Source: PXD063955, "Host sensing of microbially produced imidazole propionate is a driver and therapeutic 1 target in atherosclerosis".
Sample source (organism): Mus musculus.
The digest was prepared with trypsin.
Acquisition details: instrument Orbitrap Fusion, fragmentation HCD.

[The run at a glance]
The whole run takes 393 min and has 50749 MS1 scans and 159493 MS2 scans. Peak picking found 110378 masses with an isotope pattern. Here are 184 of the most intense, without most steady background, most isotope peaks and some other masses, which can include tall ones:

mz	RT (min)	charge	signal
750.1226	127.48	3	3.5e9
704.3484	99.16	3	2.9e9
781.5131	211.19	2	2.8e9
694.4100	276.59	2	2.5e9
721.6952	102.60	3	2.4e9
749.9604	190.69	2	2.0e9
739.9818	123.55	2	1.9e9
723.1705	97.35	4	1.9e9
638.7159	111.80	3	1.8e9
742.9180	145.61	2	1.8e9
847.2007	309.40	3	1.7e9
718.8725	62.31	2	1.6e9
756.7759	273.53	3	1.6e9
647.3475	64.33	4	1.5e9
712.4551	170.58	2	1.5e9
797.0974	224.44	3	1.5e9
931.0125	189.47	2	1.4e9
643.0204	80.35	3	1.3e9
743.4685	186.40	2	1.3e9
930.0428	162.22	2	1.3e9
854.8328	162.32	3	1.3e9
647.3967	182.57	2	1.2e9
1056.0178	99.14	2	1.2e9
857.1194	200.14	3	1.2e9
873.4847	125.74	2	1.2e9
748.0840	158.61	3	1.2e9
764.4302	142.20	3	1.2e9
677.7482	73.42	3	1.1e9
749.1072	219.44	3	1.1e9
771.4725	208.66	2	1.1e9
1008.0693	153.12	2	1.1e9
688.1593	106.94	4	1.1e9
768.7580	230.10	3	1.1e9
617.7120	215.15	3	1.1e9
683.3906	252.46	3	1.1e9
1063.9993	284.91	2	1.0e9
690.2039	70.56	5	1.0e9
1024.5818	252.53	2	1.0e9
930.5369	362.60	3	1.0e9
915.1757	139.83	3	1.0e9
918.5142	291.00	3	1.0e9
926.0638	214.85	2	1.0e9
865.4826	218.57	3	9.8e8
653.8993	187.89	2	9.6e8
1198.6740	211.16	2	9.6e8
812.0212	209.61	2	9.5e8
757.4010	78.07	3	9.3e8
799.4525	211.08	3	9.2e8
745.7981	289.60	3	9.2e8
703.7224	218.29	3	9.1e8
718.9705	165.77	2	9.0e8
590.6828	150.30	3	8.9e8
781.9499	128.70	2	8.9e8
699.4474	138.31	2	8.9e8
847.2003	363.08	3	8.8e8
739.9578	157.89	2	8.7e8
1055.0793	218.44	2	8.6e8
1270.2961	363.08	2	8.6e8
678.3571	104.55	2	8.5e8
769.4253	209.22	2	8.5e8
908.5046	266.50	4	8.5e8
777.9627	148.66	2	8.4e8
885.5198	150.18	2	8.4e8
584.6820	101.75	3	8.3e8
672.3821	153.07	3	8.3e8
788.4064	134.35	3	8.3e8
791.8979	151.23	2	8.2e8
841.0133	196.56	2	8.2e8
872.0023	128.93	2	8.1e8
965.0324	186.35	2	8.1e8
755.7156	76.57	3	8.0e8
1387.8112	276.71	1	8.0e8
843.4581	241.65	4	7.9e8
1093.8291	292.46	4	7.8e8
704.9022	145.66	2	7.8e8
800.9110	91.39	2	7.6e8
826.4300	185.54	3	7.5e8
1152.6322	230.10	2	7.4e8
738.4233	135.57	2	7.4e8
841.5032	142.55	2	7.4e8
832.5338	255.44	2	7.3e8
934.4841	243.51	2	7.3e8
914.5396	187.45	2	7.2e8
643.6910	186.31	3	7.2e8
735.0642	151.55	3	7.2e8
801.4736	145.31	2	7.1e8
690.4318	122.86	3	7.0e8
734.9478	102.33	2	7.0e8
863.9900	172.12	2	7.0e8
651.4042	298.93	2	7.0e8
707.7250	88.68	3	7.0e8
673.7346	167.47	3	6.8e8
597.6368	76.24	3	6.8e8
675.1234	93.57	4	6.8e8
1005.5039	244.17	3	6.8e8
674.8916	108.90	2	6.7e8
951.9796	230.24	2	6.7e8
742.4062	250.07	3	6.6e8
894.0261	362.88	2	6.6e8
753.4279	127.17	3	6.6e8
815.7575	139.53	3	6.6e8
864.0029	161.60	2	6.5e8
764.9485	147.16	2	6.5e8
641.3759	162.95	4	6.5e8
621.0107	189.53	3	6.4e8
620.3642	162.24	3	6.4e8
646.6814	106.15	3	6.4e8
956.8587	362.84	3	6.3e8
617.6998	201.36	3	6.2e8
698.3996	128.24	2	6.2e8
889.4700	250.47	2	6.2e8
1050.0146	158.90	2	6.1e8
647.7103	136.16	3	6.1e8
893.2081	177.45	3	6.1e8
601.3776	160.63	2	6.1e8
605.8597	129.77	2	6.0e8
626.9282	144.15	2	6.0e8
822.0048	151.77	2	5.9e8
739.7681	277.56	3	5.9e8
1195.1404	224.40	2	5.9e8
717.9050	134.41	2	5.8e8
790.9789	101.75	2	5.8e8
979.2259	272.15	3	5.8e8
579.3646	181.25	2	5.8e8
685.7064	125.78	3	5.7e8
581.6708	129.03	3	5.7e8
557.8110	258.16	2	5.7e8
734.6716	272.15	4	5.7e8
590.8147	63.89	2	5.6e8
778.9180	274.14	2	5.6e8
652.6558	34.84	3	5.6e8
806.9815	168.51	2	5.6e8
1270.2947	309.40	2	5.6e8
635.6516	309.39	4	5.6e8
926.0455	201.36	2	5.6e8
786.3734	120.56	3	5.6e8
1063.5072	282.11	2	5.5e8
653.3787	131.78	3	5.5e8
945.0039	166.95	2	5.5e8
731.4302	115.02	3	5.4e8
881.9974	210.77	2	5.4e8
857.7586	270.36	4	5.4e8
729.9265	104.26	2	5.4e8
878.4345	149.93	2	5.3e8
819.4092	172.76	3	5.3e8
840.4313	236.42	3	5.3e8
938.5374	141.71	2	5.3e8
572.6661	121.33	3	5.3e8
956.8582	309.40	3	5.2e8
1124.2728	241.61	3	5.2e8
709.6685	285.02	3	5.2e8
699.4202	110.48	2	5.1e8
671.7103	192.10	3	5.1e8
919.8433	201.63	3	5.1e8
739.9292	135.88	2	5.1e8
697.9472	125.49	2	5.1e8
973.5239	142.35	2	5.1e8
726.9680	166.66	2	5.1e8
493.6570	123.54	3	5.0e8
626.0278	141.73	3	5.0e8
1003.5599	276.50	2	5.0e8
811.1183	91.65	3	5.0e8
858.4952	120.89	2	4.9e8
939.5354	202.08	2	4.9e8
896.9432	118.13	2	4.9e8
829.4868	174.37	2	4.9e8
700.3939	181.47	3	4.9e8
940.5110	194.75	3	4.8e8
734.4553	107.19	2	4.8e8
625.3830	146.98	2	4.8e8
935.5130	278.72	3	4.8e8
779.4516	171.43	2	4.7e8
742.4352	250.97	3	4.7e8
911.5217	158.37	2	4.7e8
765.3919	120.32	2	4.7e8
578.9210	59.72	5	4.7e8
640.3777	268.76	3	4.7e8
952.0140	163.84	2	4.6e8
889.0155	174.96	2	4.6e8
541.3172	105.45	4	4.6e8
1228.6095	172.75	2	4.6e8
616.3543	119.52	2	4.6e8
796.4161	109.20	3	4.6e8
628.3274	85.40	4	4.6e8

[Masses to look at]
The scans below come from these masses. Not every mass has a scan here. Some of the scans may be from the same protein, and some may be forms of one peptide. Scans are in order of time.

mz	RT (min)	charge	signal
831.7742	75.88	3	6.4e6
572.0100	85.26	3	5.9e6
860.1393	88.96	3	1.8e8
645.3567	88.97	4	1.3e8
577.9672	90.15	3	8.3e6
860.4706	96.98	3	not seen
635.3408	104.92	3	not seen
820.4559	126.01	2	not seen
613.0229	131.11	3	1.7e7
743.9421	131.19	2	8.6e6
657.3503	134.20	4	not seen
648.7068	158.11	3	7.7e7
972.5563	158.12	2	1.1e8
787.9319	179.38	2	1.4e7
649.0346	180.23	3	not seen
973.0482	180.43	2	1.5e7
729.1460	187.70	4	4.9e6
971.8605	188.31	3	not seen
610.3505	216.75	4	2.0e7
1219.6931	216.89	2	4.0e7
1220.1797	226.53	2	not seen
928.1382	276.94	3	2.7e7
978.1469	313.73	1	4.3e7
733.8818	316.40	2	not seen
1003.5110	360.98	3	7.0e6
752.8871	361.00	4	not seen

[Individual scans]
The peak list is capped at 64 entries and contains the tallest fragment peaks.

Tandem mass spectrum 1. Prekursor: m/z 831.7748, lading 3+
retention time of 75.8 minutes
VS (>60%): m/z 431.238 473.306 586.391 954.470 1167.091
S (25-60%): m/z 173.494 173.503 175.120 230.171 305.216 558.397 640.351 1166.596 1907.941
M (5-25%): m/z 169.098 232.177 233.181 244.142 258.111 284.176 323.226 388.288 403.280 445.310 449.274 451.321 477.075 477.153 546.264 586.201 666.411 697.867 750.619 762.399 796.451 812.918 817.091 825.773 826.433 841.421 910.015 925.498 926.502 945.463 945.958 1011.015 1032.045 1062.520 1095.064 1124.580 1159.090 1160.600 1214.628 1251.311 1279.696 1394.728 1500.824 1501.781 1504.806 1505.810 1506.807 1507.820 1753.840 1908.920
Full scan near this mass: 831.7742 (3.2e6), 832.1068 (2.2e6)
Peptide: (tmtpro)-PALPEGTEDTAK(tmtpro)EDAANR
P(correct): 99%
Peak labels: y1 at 175.120, int. DAA at 258.111, intact tag at 305.216, y4 at 431.238, a2 at 445.310, b2 at 473.306, y5 at 546.264, a3 at 558.397, b3 at 586.391, y9++ at 640.351, y10++ at 697.867, y12++ at 812.918, precursor-H2O+++ at 825.773, y13++ at 841.421, b12++ at 910.015, y15-H2O++ at 945.463, y15-NH3++ at 945.958, y15++ at 954.470, y16++ at 1011.015, b14++ at 1032.045, b9 at 1214.628, y9 at 1279.696, y10 at 1394.728, y15 at 1907.941

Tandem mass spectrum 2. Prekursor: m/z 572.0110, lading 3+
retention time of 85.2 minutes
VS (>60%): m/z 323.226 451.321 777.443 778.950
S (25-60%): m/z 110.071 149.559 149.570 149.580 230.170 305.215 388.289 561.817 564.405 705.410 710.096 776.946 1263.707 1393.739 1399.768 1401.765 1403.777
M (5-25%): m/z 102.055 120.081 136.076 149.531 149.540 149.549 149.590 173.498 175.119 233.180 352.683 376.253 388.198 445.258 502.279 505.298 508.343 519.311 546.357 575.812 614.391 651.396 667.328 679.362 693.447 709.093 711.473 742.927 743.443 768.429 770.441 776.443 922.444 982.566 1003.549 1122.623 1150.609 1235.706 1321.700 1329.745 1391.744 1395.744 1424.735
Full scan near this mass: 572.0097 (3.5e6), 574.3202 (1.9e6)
Peptide: (tmtpro)-ARVEENFLK(tmtpro)
P(correct): 98%
Peak labels: immonium E at 102.055, immonium F at 120.081, intact tag at 305.215, b1 at 376.253, b5++ at 445.258, y1 at 451.321, b6++ at 502.279, y2 at 564.405, b7++ at 575.812, b3-NH3 at 614.391, y3 at 711.473, b4-NH3 at 743.443, b6 at 1003.549, a7 at 1122.623, b7 at 1150.609, a8 at 1235.706, b8 at 1263.707

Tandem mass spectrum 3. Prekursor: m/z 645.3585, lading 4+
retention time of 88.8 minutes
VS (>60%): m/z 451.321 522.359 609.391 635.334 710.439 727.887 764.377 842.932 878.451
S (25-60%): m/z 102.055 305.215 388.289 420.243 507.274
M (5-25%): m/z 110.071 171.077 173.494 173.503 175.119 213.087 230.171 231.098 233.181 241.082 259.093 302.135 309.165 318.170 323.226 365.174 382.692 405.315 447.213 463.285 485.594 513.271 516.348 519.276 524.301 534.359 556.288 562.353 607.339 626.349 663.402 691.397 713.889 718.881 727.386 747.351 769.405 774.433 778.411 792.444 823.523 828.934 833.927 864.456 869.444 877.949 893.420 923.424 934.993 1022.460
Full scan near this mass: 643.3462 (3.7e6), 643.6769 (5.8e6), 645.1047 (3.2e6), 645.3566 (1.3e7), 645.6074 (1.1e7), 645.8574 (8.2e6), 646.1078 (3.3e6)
Peptide: (tmtpro)-DSQEEEK(tmtpro)TEALTSAK(tmtpro)
P(correct): 99%
Peak labels: immonium E at 102.055, int. TE-H2O at 213.087, int. TE at 231.098, int. EE-H2O at 241.082, int. EE at 259.093, int. TEA at 302.135, intact tag at 305.215, b1 at 420.243, y1 at 451.321, b2 at 507.274, int. K(tmtpro)T-H2O at 516.348, y2 at 522.359, int. K(tmtpro)T at 534.359, int. EK(tmtpro) at 562.353, a3 at 607.339, y3 at 609.391, b3 at 635.334, int. EK(tmtpro)T at 663.402, int. EEK(tmtpro) at 691.397, y4 at 710.439, b7-H2O++ at 718.881, b7++ at 727.887, b4-NH3 at 747.351, b4 at 764.377, b8-H2O++ at 769.405, b8++ at 778.411, int. EEK(tmtpro)T at 792.444, y5 at 823.523, b9-H2O++ at 833.927, b9++ at 842.932, b10-H2O++ at 869.444, b10++ at 878.451, b5 at 893.420, b11++ at 934.993, b6 at 1022.460

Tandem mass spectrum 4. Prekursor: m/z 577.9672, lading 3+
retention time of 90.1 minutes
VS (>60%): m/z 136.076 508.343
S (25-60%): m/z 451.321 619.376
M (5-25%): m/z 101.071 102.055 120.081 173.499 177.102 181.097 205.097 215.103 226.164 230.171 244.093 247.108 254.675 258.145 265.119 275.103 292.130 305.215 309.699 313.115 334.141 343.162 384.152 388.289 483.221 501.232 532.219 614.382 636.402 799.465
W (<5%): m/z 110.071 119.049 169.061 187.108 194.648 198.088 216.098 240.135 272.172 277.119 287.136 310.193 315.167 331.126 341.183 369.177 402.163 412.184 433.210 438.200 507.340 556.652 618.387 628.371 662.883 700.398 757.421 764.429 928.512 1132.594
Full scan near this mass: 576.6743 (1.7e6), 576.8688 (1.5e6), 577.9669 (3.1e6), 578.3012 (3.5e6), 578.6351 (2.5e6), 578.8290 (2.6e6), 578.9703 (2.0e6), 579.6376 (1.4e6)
Peptide: no reliable match

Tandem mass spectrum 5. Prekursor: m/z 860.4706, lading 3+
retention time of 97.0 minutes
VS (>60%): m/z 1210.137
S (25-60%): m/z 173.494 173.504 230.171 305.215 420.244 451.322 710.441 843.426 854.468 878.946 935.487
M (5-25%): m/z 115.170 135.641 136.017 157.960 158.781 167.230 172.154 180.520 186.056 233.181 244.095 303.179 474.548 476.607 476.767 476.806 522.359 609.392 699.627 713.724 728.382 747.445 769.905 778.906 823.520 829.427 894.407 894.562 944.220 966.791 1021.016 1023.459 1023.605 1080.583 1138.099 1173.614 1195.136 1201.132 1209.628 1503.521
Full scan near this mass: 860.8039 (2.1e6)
Against scan 3, the neutral mass is about 0.99 Da heavier. The peaks in common include scan 3's b1, y1, y2, y3, y4 and y5. Moved by the same mass, divided by the ion's charge: scan 3's b5 to 894.407, b7++ to 728.382, b8++ to 778.906, b9++ to 843.426, b10++ to 878.946.
Peptide: (tmtpro)-DSQ(deam)EEEK(tmtpro)TEALTSAK(tmtpro)
P(correct): 90%
Peak labels: intact tag at 305.215, b1 at 420.244, y1 at 451.322, y2 at 522.359, y3 at 609.392, y4 at 710.441, b7++ at 728.382, b8-H2O++ at 769.905, b8++ at 778.906, y5 at 823.520, b9++ at 843.426, precursor-H2O+++ at 854.468, b10++ at 878.946, b5 at 894.407, y6 at 894.562, b11++ at 935.487, b13-NH3++ at 1021.016, y7 at 1023.605, y14++ at 1080.583

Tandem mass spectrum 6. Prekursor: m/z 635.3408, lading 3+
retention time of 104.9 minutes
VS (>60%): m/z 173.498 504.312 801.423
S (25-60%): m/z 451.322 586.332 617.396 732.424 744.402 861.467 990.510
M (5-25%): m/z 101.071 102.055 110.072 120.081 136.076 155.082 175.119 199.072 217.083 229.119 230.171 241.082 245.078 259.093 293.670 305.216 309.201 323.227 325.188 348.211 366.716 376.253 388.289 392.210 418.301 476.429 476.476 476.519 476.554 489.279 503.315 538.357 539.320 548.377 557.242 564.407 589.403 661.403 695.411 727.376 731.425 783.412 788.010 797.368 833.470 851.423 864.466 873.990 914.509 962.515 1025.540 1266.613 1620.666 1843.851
Peptide: (tmtpro)-AQLDEELGGTPVQSR
P(correct): 99%
Peak labels: immonium Q at 101.071, immonium E at 102.055, y1 at 175.119, int. DE-CO at 217.083, int. LD at 229.119, int. EE-H2O at 241.082, int. DE at 245.078, int. EE at 259.093, y5++ at 293.670, intact tag at 305.216, int. PVQ at 325.188, b1 at 376.253, y8-H2O++ at 392.210, y4 at 489.279, b2 at 504.312, y5 at 586.332, a3 at 589.403, b3 at 617.396, y7-NH3 at 727.376, b4 at 732.424, y7 at 744.402, y8-H2O at 783.412, y8 at 801.423, a5 at 833.470, b5 at 861.467, y9 at 914.509, a6 at 962.515, b6 at 990.510, y10-H2O at 1025.540

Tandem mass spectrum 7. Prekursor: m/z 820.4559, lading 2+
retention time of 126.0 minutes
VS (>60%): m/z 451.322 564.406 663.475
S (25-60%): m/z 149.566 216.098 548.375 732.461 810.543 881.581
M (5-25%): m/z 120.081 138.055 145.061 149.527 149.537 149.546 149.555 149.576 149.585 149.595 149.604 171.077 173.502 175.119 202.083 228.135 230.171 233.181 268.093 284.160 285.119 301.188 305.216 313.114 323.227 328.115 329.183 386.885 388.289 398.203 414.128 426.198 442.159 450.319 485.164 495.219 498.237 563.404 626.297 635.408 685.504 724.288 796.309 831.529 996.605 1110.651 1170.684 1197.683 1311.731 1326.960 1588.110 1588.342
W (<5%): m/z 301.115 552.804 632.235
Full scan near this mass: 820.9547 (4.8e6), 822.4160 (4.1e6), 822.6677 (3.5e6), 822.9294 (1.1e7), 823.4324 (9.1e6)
Peptide: SGALNSNDAFVLK(tmtpro)
P(correct): 99%
Peak labels: immonium F at 120.081, b2 at 145.061, int. NS at 202.083, b3 at 216.098, int. LN at 228.135, int. NDA at 301.115, a4 at 301.188, intact tag at 305.216, b4 at 329.183, b5-NH3 at 426.198, y1 at 451.322, y2 at 564.406, b7-H2O at 626.297, y3 at 663.475, y4 at 810.543, y5 at 881.581, y6 at 996.605, y7 at 1110.651, y8 at 1197.683, y9 at 1311.731

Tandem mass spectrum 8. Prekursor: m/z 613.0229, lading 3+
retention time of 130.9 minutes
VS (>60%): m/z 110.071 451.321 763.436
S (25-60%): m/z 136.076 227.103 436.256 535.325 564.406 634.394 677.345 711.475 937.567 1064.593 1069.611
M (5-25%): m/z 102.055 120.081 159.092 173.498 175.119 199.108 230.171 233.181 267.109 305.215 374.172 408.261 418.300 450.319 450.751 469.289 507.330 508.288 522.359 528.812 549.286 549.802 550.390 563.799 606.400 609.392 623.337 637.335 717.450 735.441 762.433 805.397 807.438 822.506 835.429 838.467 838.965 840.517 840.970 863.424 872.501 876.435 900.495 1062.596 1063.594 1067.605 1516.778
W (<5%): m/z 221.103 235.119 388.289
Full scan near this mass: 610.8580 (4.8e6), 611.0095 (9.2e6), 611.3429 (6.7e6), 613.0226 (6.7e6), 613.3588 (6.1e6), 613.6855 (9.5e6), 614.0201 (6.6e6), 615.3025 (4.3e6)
Peptide: (tmtpro)-MVVEHPEFLK(tmtpro)
P(correct): 99%
Peak labels: immonium E at 102.055, immonium H at 110.071, immonium F at 120.081, int. PE-CO at 199.108, int. PE at 227.103, int. HP at 235.119, int. EH at 267.109, intact tag at 305.215, int. PEF at 374.172, a1 at 408.261, b1 at 436.256, b5++ at 450.751, y1 at 451.321, y5++ at 469.289, a2 at 507.330, y6-H2O++ at 528.812, b2 at 535.325, b7++ at 563.799, y2 at 564.406, a3 at 606.400, b3 at 634.394, b8++ at 637.335, y3 at 711.475, a4 at 735.441, b4 at 763.436, y4-H2O at 822.506, y4 at 840.517, a5 at 872.501, b5 at 900.495, y5 at 937.567

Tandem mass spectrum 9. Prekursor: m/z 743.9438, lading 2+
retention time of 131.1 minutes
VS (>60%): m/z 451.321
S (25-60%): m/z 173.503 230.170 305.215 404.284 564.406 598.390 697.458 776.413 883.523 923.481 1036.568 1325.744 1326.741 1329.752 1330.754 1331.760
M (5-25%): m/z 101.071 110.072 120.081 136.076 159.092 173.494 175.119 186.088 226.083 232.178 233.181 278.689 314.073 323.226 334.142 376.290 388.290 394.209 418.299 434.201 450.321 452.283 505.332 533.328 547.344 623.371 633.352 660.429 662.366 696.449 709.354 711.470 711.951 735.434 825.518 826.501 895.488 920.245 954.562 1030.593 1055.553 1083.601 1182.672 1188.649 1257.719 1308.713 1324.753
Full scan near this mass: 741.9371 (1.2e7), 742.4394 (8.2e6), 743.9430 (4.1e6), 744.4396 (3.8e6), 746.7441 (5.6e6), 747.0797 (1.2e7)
Against scan 2, the neutral mass is about 227.14 Da lighter. The peaks in common include scan 2's y1, y2 and y3. Moved by the same mass: that scan's b6 to 776.413 (b4 here), b7 to 923.481 (b5 here), b8 to 1036.568 (b6 here).
Peptide: (tmtpro)-VEENFLK(tmtpro)
P(correct): 99%
Peak labels: immonium F at 120.081, intact tag at 305.215, a1 at 376.290, b1 at 404.284, y1 at 451.321, a2 at 505.332, b2 at 533.328, y2 at 564.406, b3 at 662.366, y3 at 711.470, precursor-NH3++ at 735.434, b4 at 776.413, y4 at 825.518, a5 at 895.488, b5 at 923.481, y5 at 954.562, b6 at 1036.568, y6 at 1083.601

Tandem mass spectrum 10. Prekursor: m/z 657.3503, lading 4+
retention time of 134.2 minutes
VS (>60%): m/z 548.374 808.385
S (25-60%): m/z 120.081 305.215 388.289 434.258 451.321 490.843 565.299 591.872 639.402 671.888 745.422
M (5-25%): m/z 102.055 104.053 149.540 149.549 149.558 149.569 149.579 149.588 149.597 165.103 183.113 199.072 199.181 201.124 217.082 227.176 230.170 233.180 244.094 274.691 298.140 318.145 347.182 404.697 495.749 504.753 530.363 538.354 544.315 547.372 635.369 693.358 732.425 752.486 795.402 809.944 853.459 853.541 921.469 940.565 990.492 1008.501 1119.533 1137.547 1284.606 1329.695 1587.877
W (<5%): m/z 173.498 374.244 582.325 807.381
Peptide: (tmtpro)-EMQDLSEFC(cam)SDK(tmtpro)PK(tmtpro)
P(correct): 99%
Peak labels: immonium E at 102.055, immonium M at 104.053, immonium F at 120.081, int. LS-H2O at 183.113, int. SE-H2O at 199.072, int. LS at 201.124, int. SE at 217.082, int. QD at 244.094, y2++ at 274.691, intact tag at 305.215, b1 at 434.258, y1 at 451.321, y3++ at 490.843, y2-H2O at 530.363, y2 at 548.374, b2 at 565.299, y5++ at 591.872, int. SDK(tmtpro) at 635.369, y6++ at 671.888, b3 at 693.358, int. SDK(tmtpro)P at 732.425, y7++ at 745.422, int. C(cam)SDK(tmtpro) at 795.402, b4 at 808.385, y8++ at 809.944, y9++ at 853.459, b5 at 921.469, b6-H2O at 990.492, b6 at 1008.501, b7-H2O at 1119.533, b7 at 1137.547, b8 at 1284.606

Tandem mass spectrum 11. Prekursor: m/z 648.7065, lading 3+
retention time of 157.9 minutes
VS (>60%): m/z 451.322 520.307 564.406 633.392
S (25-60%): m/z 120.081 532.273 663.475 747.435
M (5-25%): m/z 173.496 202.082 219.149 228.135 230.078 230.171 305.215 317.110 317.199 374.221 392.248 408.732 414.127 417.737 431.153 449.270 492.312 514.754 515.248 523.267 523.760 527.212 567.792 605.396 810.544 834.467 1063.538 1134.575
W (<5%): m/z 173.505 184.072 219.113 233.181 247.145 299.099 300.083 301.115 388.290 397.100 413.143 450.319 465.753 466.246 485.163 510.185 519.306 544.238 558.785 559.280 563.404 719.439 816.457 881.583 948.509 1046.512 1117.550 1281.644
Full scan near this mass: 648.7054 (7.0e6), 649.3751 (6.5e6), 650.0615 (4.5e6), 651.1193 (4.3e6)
Relative to scan 7, this peptide measures about 304.20 Da heavier. The peaks in common include scan 7's y1, y2, y3, y4 and y5. Moved by the same mass: that scan's b2 to 449.270, b3 to 520.307, b4 to 633.392.
Peptide: (tmtpro)-SGALNSNDAFVLK(tmtpro)
P(correct): 99%
Peak labels: immonium F at 120.081, int. NS-H2O at 184.072, int. NS at 202.082, int. AF at 219.113, int. FV-CO at 219.149, int. LN at 228.135, int. ND at 230.078, int. FV at 247.145, int. SND-H2O at 299.099, int. NDA at 301.115, intact tag at 305.215, int. SND at 317.110, b1 at 392.248, int. NSND at 431.153, b2 at 449.270, y1 at 451.322, a3 at 492.312, b3 at 520.307, y2 at 564.406, a4 at 605.396, b4 at 633.392, y3 at 663.475, a5 at 719.439, b5 at 747.435, y4 at 810.544, b6-H2O at 816.457, b6 at 834.467, y5 at 881.583, b7 at 948.509, b8-NH3 at 1046.512, b8 at 1063.538, b9-NH3 at 1117.550, b9 at 1134.575, b10 at 1281.644

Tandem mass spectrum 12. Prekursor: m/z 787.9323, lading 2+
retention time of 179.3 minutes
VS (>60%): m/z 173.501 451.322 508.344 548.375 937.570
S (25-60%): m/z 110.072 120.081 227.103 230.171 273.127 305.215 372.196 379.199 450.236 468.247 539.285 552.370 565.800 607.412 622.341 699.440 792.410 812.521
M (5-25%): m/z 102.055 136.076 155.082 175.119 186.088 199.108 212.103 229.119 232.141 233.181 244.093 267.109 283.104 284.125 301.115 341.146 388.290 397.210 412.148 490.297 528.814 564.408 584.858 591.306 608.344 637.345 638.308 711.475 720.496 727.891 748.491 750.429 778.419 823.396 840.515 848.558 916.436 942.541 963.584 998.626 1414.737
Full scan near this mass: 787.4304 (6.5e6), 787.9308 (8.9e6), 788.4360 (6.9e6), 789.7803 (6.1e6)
Against scan 8, this peptide measures about 262.20 Da lighter. Shared peaks include that scan's y1, y2, y3, y4 and y5. Shifted by that mass: that scan's b2 to 273.127, b3 to 372.196.
Peptide: (ac)-MVVEHPEFLK(tmtpro)
P(correct): 99%
Peak labels: immonium E at 102.055, immonium H at 110.072, immonium F at 120.081, b2 at 273.127, intact tag at 305.215, b3 at 372.196, y1 at 451.322, y6-H2O++ at 528.814, y2 at 564.408, y3 at 711.475, y4 at 840.515, y5 at 937.570

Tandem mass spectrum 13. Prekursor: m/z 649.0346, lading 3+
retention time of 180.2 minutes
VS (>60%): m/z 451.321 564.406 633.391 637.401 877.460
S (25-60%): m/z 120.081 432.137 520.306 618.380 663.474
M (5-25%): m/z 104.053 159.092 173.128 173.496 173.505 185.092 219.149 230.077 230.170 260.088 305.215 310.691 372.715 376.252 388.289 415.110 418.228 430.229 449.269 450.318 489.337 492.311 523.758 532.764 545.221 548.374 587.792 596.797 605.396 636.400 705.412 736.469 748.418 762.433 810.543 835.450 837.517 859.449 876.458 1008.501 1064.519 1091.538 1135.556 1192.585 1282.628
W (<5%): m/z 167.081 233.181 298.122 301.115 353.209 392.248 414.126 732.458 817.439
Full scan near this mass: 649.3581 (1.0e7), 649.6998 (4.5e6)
Compared with scan 11, this peptide measures about 0.98 Da heavier. The peaks in common include scan 11's b1, b2, b3, b4, y1, y2, y3 and y4. Moved by the same mass: scan 11's b5 to 748.418, b6 to 835.450, b8 to 1064.519, b9 to 1135.556, b10 to 1282.628.
Peptide: (tmtpro)-SGALN(deam)SNDAFVLK(tmtpro)
P(correct): 99%
Peak labels: immonium F at 120.081, int. ND at 230.077, int. NDA at 301.115, intact tag at 305.215, b1 at 392.248, int. N(deam)SND at 432.137, b2 at 449.269, y1 at 451.321, a3 at 492.311, b3 at 520.306, y2 at 564.406, a4 at 605.396, b4 at 633.391, y3 at 663.474, b5 at 748.418, y4 at 810.543, b6-H2O at 817.439, b6 at 835.450, b8 at 1064.519, b9 at 1135.556, b10 at 1282.628

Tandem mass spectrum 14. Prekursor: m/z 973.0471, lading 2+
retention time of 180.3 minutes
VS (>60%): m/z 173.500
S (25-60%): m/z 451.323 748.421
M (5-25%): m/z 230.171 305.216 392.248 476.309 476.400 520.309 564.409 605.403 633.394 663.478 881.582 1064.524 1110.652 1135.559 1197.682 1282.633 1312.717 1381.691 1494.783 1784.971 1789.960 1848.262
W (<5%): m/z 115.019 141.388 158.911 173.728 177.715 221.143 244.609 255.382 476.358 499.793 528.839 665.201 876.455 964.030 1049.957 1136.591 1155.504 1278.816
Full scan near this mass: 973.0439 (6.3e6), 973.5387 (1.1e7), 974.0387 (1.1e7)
The same neutral mass as scan 13, at another charge and at about the same time. Shared peaks include scan 13's b4, b5, b8, b9, b10, y1, y2 and y3.
Peptide: (tmtpro)-SGALN(deam)SNDAFVLK(tmtpro)
P(correct): 99%
Peak labels: intact tag at 305.216, b1 at 392.248, y1 at 451.323, b3 at 520.309, y2 at 564.409, b4 at 633.394, y3 at 663.478, b5 at 748.421, y5 at 881.582, b8 at 1064.524, y7 at 1110.652, b9 at 1135.559, y8 at 1197.682, b10 at 1282.633, y9 at 1312.717, b11 at 1381.691, b12 at 1494.783

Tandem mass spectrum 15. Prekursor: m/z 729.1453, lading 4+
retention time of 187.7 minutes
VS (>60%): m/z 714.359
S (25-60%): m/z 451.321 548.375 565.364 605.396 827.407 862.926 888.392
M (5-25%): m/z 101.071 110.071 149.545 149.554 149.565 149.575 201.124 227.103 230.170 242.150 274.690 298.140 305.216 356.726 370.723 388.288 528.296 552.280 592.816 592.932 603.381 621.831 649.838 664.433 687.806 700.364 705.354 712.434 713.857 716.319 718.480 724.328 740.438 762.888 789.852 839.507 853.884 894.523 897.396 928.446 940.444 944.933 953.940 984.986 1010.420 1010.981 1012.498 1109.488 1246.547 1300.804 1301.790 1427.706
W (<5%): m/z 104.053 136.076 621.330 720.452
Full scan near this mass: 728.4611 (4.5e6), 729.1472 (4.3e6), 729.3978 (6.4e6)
Peptide: (tmtpro)-AQVHVSEEGGEPEAMLQVLGPK(tmtpro)
P(correct): 99%
Peak labels: immonium Q at 101.071, immonium M at 104.053, immonium H at 110.071, int. EP at 227.103, int. LQ at 242.150, y2++ at 274.690, int. PEA at 298.140, intact tag at 305.216, b4++ at 370.723, y1 at 451.321, b7++ at 528.296, y2 at 548.375, b8++ at 592.816, b3 at 603.381, y3 at 605.396, b9++ at 621.330, b9++ iso1 at 621.831, b10++ at 649.838, b11-H2O++ at 705.354, b11++ at 714.359, y4 at 718.480, b4 at 740.438, b12++ at 762.888, b13++ at 827.407, b5 at 839.507, b14++ at 862.926, b15++ at 928.446, b16++ at 984.986, b11 at 1427.706

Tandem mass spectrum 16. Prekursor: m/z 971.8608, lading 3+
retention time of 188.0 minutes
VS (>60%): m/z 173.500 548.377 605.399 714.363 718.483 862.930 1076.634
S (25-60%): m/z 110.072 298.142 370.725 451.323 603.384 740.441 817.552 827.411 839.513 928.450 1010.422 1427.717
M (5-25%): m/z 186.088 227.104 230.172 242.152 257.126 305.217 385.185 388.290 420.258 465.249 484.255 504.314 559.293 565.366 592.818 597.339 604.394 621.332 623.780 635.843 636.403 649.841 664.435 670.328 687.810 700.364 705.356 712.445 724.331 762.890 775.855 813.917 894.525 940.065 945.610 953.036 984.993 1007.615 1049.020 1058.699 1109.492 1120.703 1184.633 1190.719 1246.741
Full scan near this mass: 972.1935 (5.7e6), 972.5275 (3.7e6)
The same neutral mass as scan 15, in a different charge state and at about the same time. The peaks in common include that scan's b13++, b14++, b15++, b16++, y1, y2, y3 and y4.
Peptide: (tmtpro)-AQVHVSEEGGEPEAMLQVLGPK(tmtpro)
P(correct): 99%
Peak labels: immonium H at 110.072, int. EP at 227.104, int. LQ at 242.152, int. PEA at 298.142, intact tag at 305.217, b4++ at 370.725, b5++ at 420.258, y1 at 451.323, b2 at 504.314, y2 at 548.377, b8++ at 592.818, b3 at 603.384, y3 at 605.399, b9++ at 621.332, b10++ at 649.841, int. PEAMLQ at 670.328, b11-H2O++ at 705.356, a4 at 712.445, b11++ at 714.363, y4 at 718.483, b4 at 740.441, b12++ at 762.890, y5 at 817.552, b13++ at 827.411, b5 at 839.513, b14++ at 862.930, b15++ at 928.450, y6 at 945.610, b16++ at 984.993, b17++ at 1049.020, y7 at 1058.699, b8 at 1184.633, b11 at 1427.717

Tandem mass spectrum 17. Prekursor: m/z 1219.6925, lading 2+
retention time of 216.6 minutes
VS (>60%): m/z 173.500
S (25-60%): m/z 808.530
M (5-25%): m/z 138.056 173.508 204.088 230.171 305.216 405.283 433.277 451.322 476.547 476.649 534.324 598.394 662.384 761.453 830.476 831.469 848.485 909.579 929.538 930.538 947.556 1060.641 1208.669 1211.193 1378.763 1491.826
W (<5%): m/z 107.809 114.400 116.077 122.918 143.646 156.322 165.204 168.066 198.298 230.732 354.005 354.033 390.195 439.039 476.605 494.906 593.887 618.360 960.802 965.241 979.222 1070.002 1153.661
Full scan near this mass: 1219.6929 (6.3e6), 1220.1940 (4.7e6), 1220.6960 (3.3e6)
Peptide: (tmtpro)-QTQVSVLPEGGETPLFK(tmtpro)
P(correct): 99%
Peak labels: intact tag at 305.216, a1 at 405.283, b1 at 433.277, y1 at 451.322, b2 at 534.324, y2 at 598.394, b3 at 662.384, b4 at 761.453, y4 at 808.530, b5-H2O at 830.476, b5 at 848.485, y5 at 909.579, b6-H2O at 929.538, b6-H2O iso1 at 930.538, b6 at 947.556, b7 at 1060.641, precursor-NH3++ at 1211.193, y10 at 1378.763

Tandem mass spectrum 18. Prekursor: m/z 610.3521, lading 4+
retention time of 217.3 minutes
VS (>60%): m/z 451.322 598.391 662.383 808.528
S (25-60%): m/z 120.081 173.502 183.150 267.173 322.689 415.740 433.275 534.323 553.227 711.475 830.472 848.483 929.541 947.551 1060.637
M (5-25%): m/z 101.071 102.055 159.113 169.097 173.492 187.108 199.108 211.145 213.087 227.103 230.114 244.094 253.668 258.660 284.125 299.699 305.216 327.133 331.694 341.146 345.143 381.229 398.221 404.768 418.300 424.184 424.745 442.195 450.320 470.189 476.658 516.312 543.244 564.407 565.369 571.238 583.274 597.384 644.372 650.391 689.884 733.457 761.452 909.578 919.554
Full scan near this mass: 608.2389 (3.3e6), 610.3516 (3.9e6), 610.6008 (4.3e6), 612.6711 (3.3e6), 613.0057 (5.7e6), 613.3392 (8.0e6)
Same neutral mass as scan 17, at another charge. Shared peaks include scan 17's b4, b5, b6, b7, y1, y2, y4 and y5.
Peptide: (tmtpro)-QTQVSVLPEGGETPLFK(tmtpro)
P(correct): 99%
Peak labels: immonium Q at 101.071, immonium E at 102.055, immonium F at 120.081, int. VS-CO at 159.113, int. VS-H2O at 169.097, int. LP-CO at 183.150, int. VS at 187.108, int. TP at 199.108, int. LP at 211.145, int. PE at 227.103, int. TQ at 230.114, int. EGG at 244.094, int. PEG at 284.125, y2++ at 299.699, intact tag at 305.216, int. PEGG at 341.146, int. GGET at 345.143, y4++ at 404.768, b1 at 433.275, y1 at 451.322, int. PEGGE at 470.189, b2-H2O at 516.312, b2 at 534.323, int. PEGGET at 571.238, y2 at 598.391, b3-H2O at 644.372, b3 at 662.383, y10++ at 689.884, y3 at 711.475, a4 at 733.457, b4 at 761.452, y4 at 808.528, b5-H2O at 830.472, b5 at 848.483, y5 at 909.578, a6 at 919.554, b6-H2O at 929.541, b6 at 947.551, b7 at 1060.637

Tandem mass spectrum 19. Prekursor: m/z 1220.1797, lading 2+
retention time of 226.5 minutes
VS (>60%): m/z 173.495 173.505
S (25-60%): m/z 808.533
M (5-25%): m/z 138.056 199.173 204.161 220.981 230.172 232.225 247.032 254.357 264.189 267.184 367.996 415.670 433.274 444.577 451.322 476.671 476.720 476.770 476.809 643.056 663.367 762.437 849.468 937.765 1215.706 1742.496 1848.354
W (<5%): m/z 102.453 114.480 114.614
Relative to scan 18, the neutral mass is about 0.97 Da heavier. Shared peaks include scan 18's b1, y1 and y4. Shifted by that mass: scan 18's b5 to 849.468.
Peptide: (tmtpro)-QTQ(deam)VSVLPEGGETPLFK(tmtpro)
P(correct): 80%
Could also be: another sequence or form [20%]
Peak labels: b1 at 433.274, y1 at 451.322, b3 at 663.367, b4 at 762.437, y4 at 808.533, b5 at 849.468

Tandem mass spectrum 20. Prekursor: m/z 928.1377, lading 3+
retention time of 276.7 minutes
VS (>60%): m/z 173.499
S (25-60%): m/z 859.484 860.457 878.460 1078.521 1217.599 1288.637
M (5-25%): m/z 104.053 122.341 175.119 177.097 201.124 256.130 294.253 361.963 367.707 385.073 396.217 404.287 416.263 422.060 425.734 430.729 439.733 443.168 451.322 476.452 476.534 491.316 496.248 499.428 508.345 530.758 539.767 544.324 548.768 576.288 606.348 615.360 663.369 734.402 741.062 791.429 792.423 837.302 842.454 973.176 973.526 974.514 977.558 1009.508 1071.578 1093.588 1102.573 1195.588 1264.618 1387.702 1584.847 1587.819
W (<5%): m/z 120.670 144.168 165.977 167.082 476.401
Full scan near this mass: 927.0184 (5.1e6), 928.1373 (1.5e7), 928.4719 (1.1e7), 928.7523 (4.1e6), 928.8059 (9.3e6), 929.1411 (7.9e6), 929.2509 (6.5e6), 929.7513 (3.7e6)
Peptide: (tmtpro)-VSN(deam)GAGSMSVSLVADENPFAQGALR
P(correct): 99%
Peak labels: immonium M at 104.053, y1 at 175.119, int. SL at 201.124, b1 at 404.287, y4 at 416.263, b2 at 491.316, y5 at 544.324, b3 at 606.348, y6 at 615.360, b4 at 663.369, b5 at 734.402, b6 at 791.429, y8-NH3 at 842.454, y8 at 859.484, b7-H2O at 860.457, b7 at 878.460, y9 at 973.526, b8 at 1009.508, b9-H2O at 1078.521, y10 at 1102.573, b10 at 1195.588, y11 at 1217.599, b11-H2O at 1264.618, y12 at 1288.637, y13 at 1387.702, y15 at 1587.819

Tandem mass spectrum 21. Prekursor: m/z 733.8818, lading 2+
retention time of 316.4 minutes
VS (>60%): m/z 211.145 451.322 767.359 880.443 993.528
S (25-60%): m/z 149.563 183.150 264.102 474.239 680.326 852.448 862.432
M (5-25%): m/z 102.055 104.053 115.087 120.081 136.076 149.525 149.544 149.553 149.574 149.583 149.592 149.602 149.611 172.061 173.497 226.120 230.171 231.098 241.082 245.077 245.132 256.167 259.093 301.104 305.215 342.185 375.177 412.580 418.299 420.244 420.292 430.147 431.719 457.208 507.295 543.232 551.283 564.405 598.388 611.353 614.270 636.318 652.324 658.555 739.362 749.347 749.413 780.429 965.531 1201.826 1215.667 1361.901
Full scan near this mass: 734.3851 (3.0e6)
Peptide: (tmtpro)-DMESLLPLMN
P(correct): 99%
Peak labels: immonium E at 102.055, immonium M at 104.053, y2 at 264.102, intact tag at 305.215, int. PLM at 342.185, b1 at 420.244, y4-NH3 at 457.208, y4 at 474.239, b2 at 551.283, b3 at 680.326, a4 at 739.362, b4-H2O at 749.347, b4 at 767.359, a5 at 852.448, b5-H2O at 862.432, b5 at 880.443, a6 at 965.531, b6 at 993.528

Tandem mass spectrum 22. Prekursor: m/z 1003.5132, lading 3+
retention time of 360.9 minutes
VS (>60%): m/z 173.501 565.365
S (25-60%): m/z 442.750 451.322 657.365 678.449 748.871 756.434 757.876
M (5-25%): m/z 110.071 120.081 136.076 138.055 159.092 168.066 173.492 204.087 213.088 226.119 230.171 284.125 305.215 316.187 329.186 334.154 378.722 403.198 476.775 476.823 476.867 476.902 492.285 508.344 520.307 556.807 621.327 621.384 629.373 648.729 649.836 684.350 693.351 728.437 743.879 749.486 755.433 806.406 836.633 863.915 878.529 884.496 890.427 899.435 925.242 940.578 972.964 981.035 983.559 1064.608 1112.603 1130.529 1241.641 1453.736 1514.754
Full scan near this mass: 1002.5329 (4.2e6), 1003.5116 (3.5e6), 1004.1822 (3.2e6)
Peptide: (tmtpro)-SQHVQVEEGSEPDAFWEALGGK(tmtpro)
P(correct): 99%
Peak labels: immonium H at 110.071, immonium F at 120.081, immonium W at 159.092, int. PD at 213.088, int. PDA at 284.125, intact tag at 305.215, b3++ at 329.186, int. FW at 334.154, b4++ at 378.722, b5++ at 442.750, y1 at 451.322, b6++ at 492.285, y2 at 508.344, b2 at 520.307, b7++ at 556.807, y3 at 565.365, b8++ at 621.327, a3 at 629.373, b9++ at 649.836, b3 at 657.365, y4 at 678.449, b10-H2O++ at 684.350, b10++ at 693.351, a4 at 728.437, b11-H2O++ at 748.871, y5 at 749.486, b4 at 756.434, b11++ at 757.876, b12++ at 806.406, b13++ at 863.915, y6 at 878.529, b5 at 884.496, b14-H2O++ at 890.427, b14++ at 899.435, b15++ at 972.964, b6 at 983.559, y7 at 1064.608, b7 at 1112.603, b17++ at 1130.529, b8 at 1241.641, b11 at 1514.754

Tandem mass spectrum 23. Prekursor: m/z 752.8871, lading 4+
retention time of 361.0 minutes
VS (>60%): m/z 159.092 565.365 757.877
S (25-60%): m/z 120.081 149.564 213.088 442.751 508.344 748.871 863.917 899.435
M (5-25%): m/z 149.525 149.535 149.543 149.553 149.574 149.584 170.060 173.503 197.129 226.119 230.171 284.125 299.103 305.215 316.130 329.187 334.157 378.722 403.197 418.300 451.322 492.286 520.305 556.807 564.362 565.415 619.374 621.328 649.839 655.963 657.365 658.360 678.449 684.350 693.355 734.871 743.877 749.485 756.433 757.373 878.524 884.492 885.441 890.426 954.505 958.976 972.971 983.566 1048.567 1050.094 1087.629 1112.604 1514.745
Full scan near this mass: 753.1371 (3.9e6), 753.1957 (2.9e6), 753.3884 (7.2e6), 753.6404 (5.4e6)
The same neutral mass as scan 22, at another charge and at about the same time. Shared peaks include scan 22's b14++, b15++, y1, y2, y3, y4, y5 and y6.
Peptide: (tmtpro)-SQHVQVEEGSEPDAFWEALGGK(tmtpro)
P(correct): 99%
Peak labels: immonium F at 120.081, immonium W at 159.092, int. PD at 213.088, int. PDA at 284.125, intact tag at 305.215, int. WE at 316.130, b3++ at 329.187, int. FW at 334.157, b4++ at 378.722, b5++ at 442.751, y1 at 451.322, b6++ at 492.286, y2 at 508.344, b2 at 520.305, b7++ at 556.807, y3 at 565.365, b8++ at 621.328, b9++ at 649.839, b3 at 657.365, y4 at 678.449, b10-H2O++ at 684.350, b10++ at 693.355, b11-H2O++ at 748.871, y5 at 749.485, b4 at 756.433, b11++ at 757.877, b13++ at 863.917, y6 at 878.524, b5 at 884.492, b14-H2O++ at 890.426, b14++ at 899.435, b15++ at 972.971, b6 at 983.566, b7 at 1112.604, b11 at 1514.745

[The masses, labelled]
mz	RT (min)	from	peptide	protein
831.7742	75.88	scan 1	(tmtpro)-PALPEGTEDTAK(tmtpro)EDAANR	Gsn
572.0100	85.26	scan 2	(tmtpro)-ARVEENFLK(tmtpro)	Ccdc47
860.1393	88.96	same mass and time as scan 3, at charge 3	(tmtpro)-DSQEEEK(tmtpro)TEALTSAK(tmtpro)	Gsn
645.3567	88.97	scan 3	(tmtpro)-DSQEEEK(tmtpro)TEALTSAK(tmtpro)	Gsn
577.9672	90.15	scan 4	not assigned	-
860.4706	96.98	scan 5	(tmtpro)-DSQ(deam)EEEK(tmtpro)TEALTSAK(tmtpro)	Gsn
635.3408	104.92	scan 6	(tmtpro)-AQLDEELGGTPVQSR	Gsn
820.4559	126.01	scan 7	SGALNSNDAFVLK(tmtpro)	Gsn
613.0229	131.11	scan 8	(tmtpro)-MVVEHPEFLK(tmtpro)	Gsn
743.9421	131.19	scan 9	(tmtpro)-VEENFLK(tmtpro)	Ccdc47
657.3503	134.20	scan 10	(tmtpro)-EMQDLSEFC(cam)SDK(tmtpro)PK(tmtpro)	Ccdc47
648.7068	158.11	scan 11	(tmtpro)-SGALNSNDAFVLK(tmtpro)	Gsn
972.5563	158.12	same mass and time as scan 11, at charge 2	(tmtpro)-SGALNSNDAFVLK(tmtpro)	Gsn
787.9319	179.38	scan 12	(ac)-MVVEHPEFLK(tmtpro)	Gsn
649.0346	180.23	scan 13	(tmtpro)-SGALN(deam)SNDAFVLK(tmtpro)	Gsn
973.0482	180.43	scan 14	(tmtpro)-SGALN(deam)SNDAFVLK(tmtpro)	Gsn
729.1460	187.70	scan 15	(tmtpro)-AQVHVSEEGGEPEAMLQVLGPK(tmtpro)	Gsn
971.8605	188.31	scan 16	(tmtpro)-AQVHVSEEGGEPEAMLQVLGPK(tmtpro)	Gsn
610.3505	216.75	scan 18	(tmtpro)-QTQVSVLPEGGETPLFK(tmtpro)	Gsn
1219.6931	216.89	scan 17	(tmtpro)-QTQVSVLPEGGETPLFK(tmtpro)	Gsn
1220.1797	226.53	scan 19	(tmtpro)-QTQ(deam)VSVLPEGGETPLFK(tmtpro) (uncertain)	Gsn, if the peptide is right
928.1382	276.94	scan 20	(tmtpro)-VSN(deam)GAGSMSVSLVADENPFAQGALR	Gsn
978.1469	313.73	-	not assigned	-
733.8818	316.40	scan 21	(tmtpro)-DMESLLPLMN	Ccdc47
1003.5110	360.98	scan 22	(tmtpro)-SQHVQVEEGSEPDAFWEALGGK(tmtpro)	Gsn
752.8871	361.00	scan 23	(tmtpro)-SQHVQVEEGSEPDAFWEALGGK(tmtpro)	Gsn

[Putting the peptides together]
- Scans 1, 3, 5, 6, 7, 8, 11, 12, 13, 14, 15, 16, 17, 18, 20, 22 and 23: 9 peptides of Gelsolin (Gsn, P13020). These scans cover residues 50-59, 254-293, 301-325, 372-388, 509-523, 583-595, 625-646 and 712-726 of its 780 residues. Scan 19 may belong here too.
- Scans 2, 9, 10 and 21: 4 peptides of PAT complex subunit CCDC47 (Ccdc47, Q9D024). These scans cover residues 275-288, 375-384 and 411-419 of its 483 residues.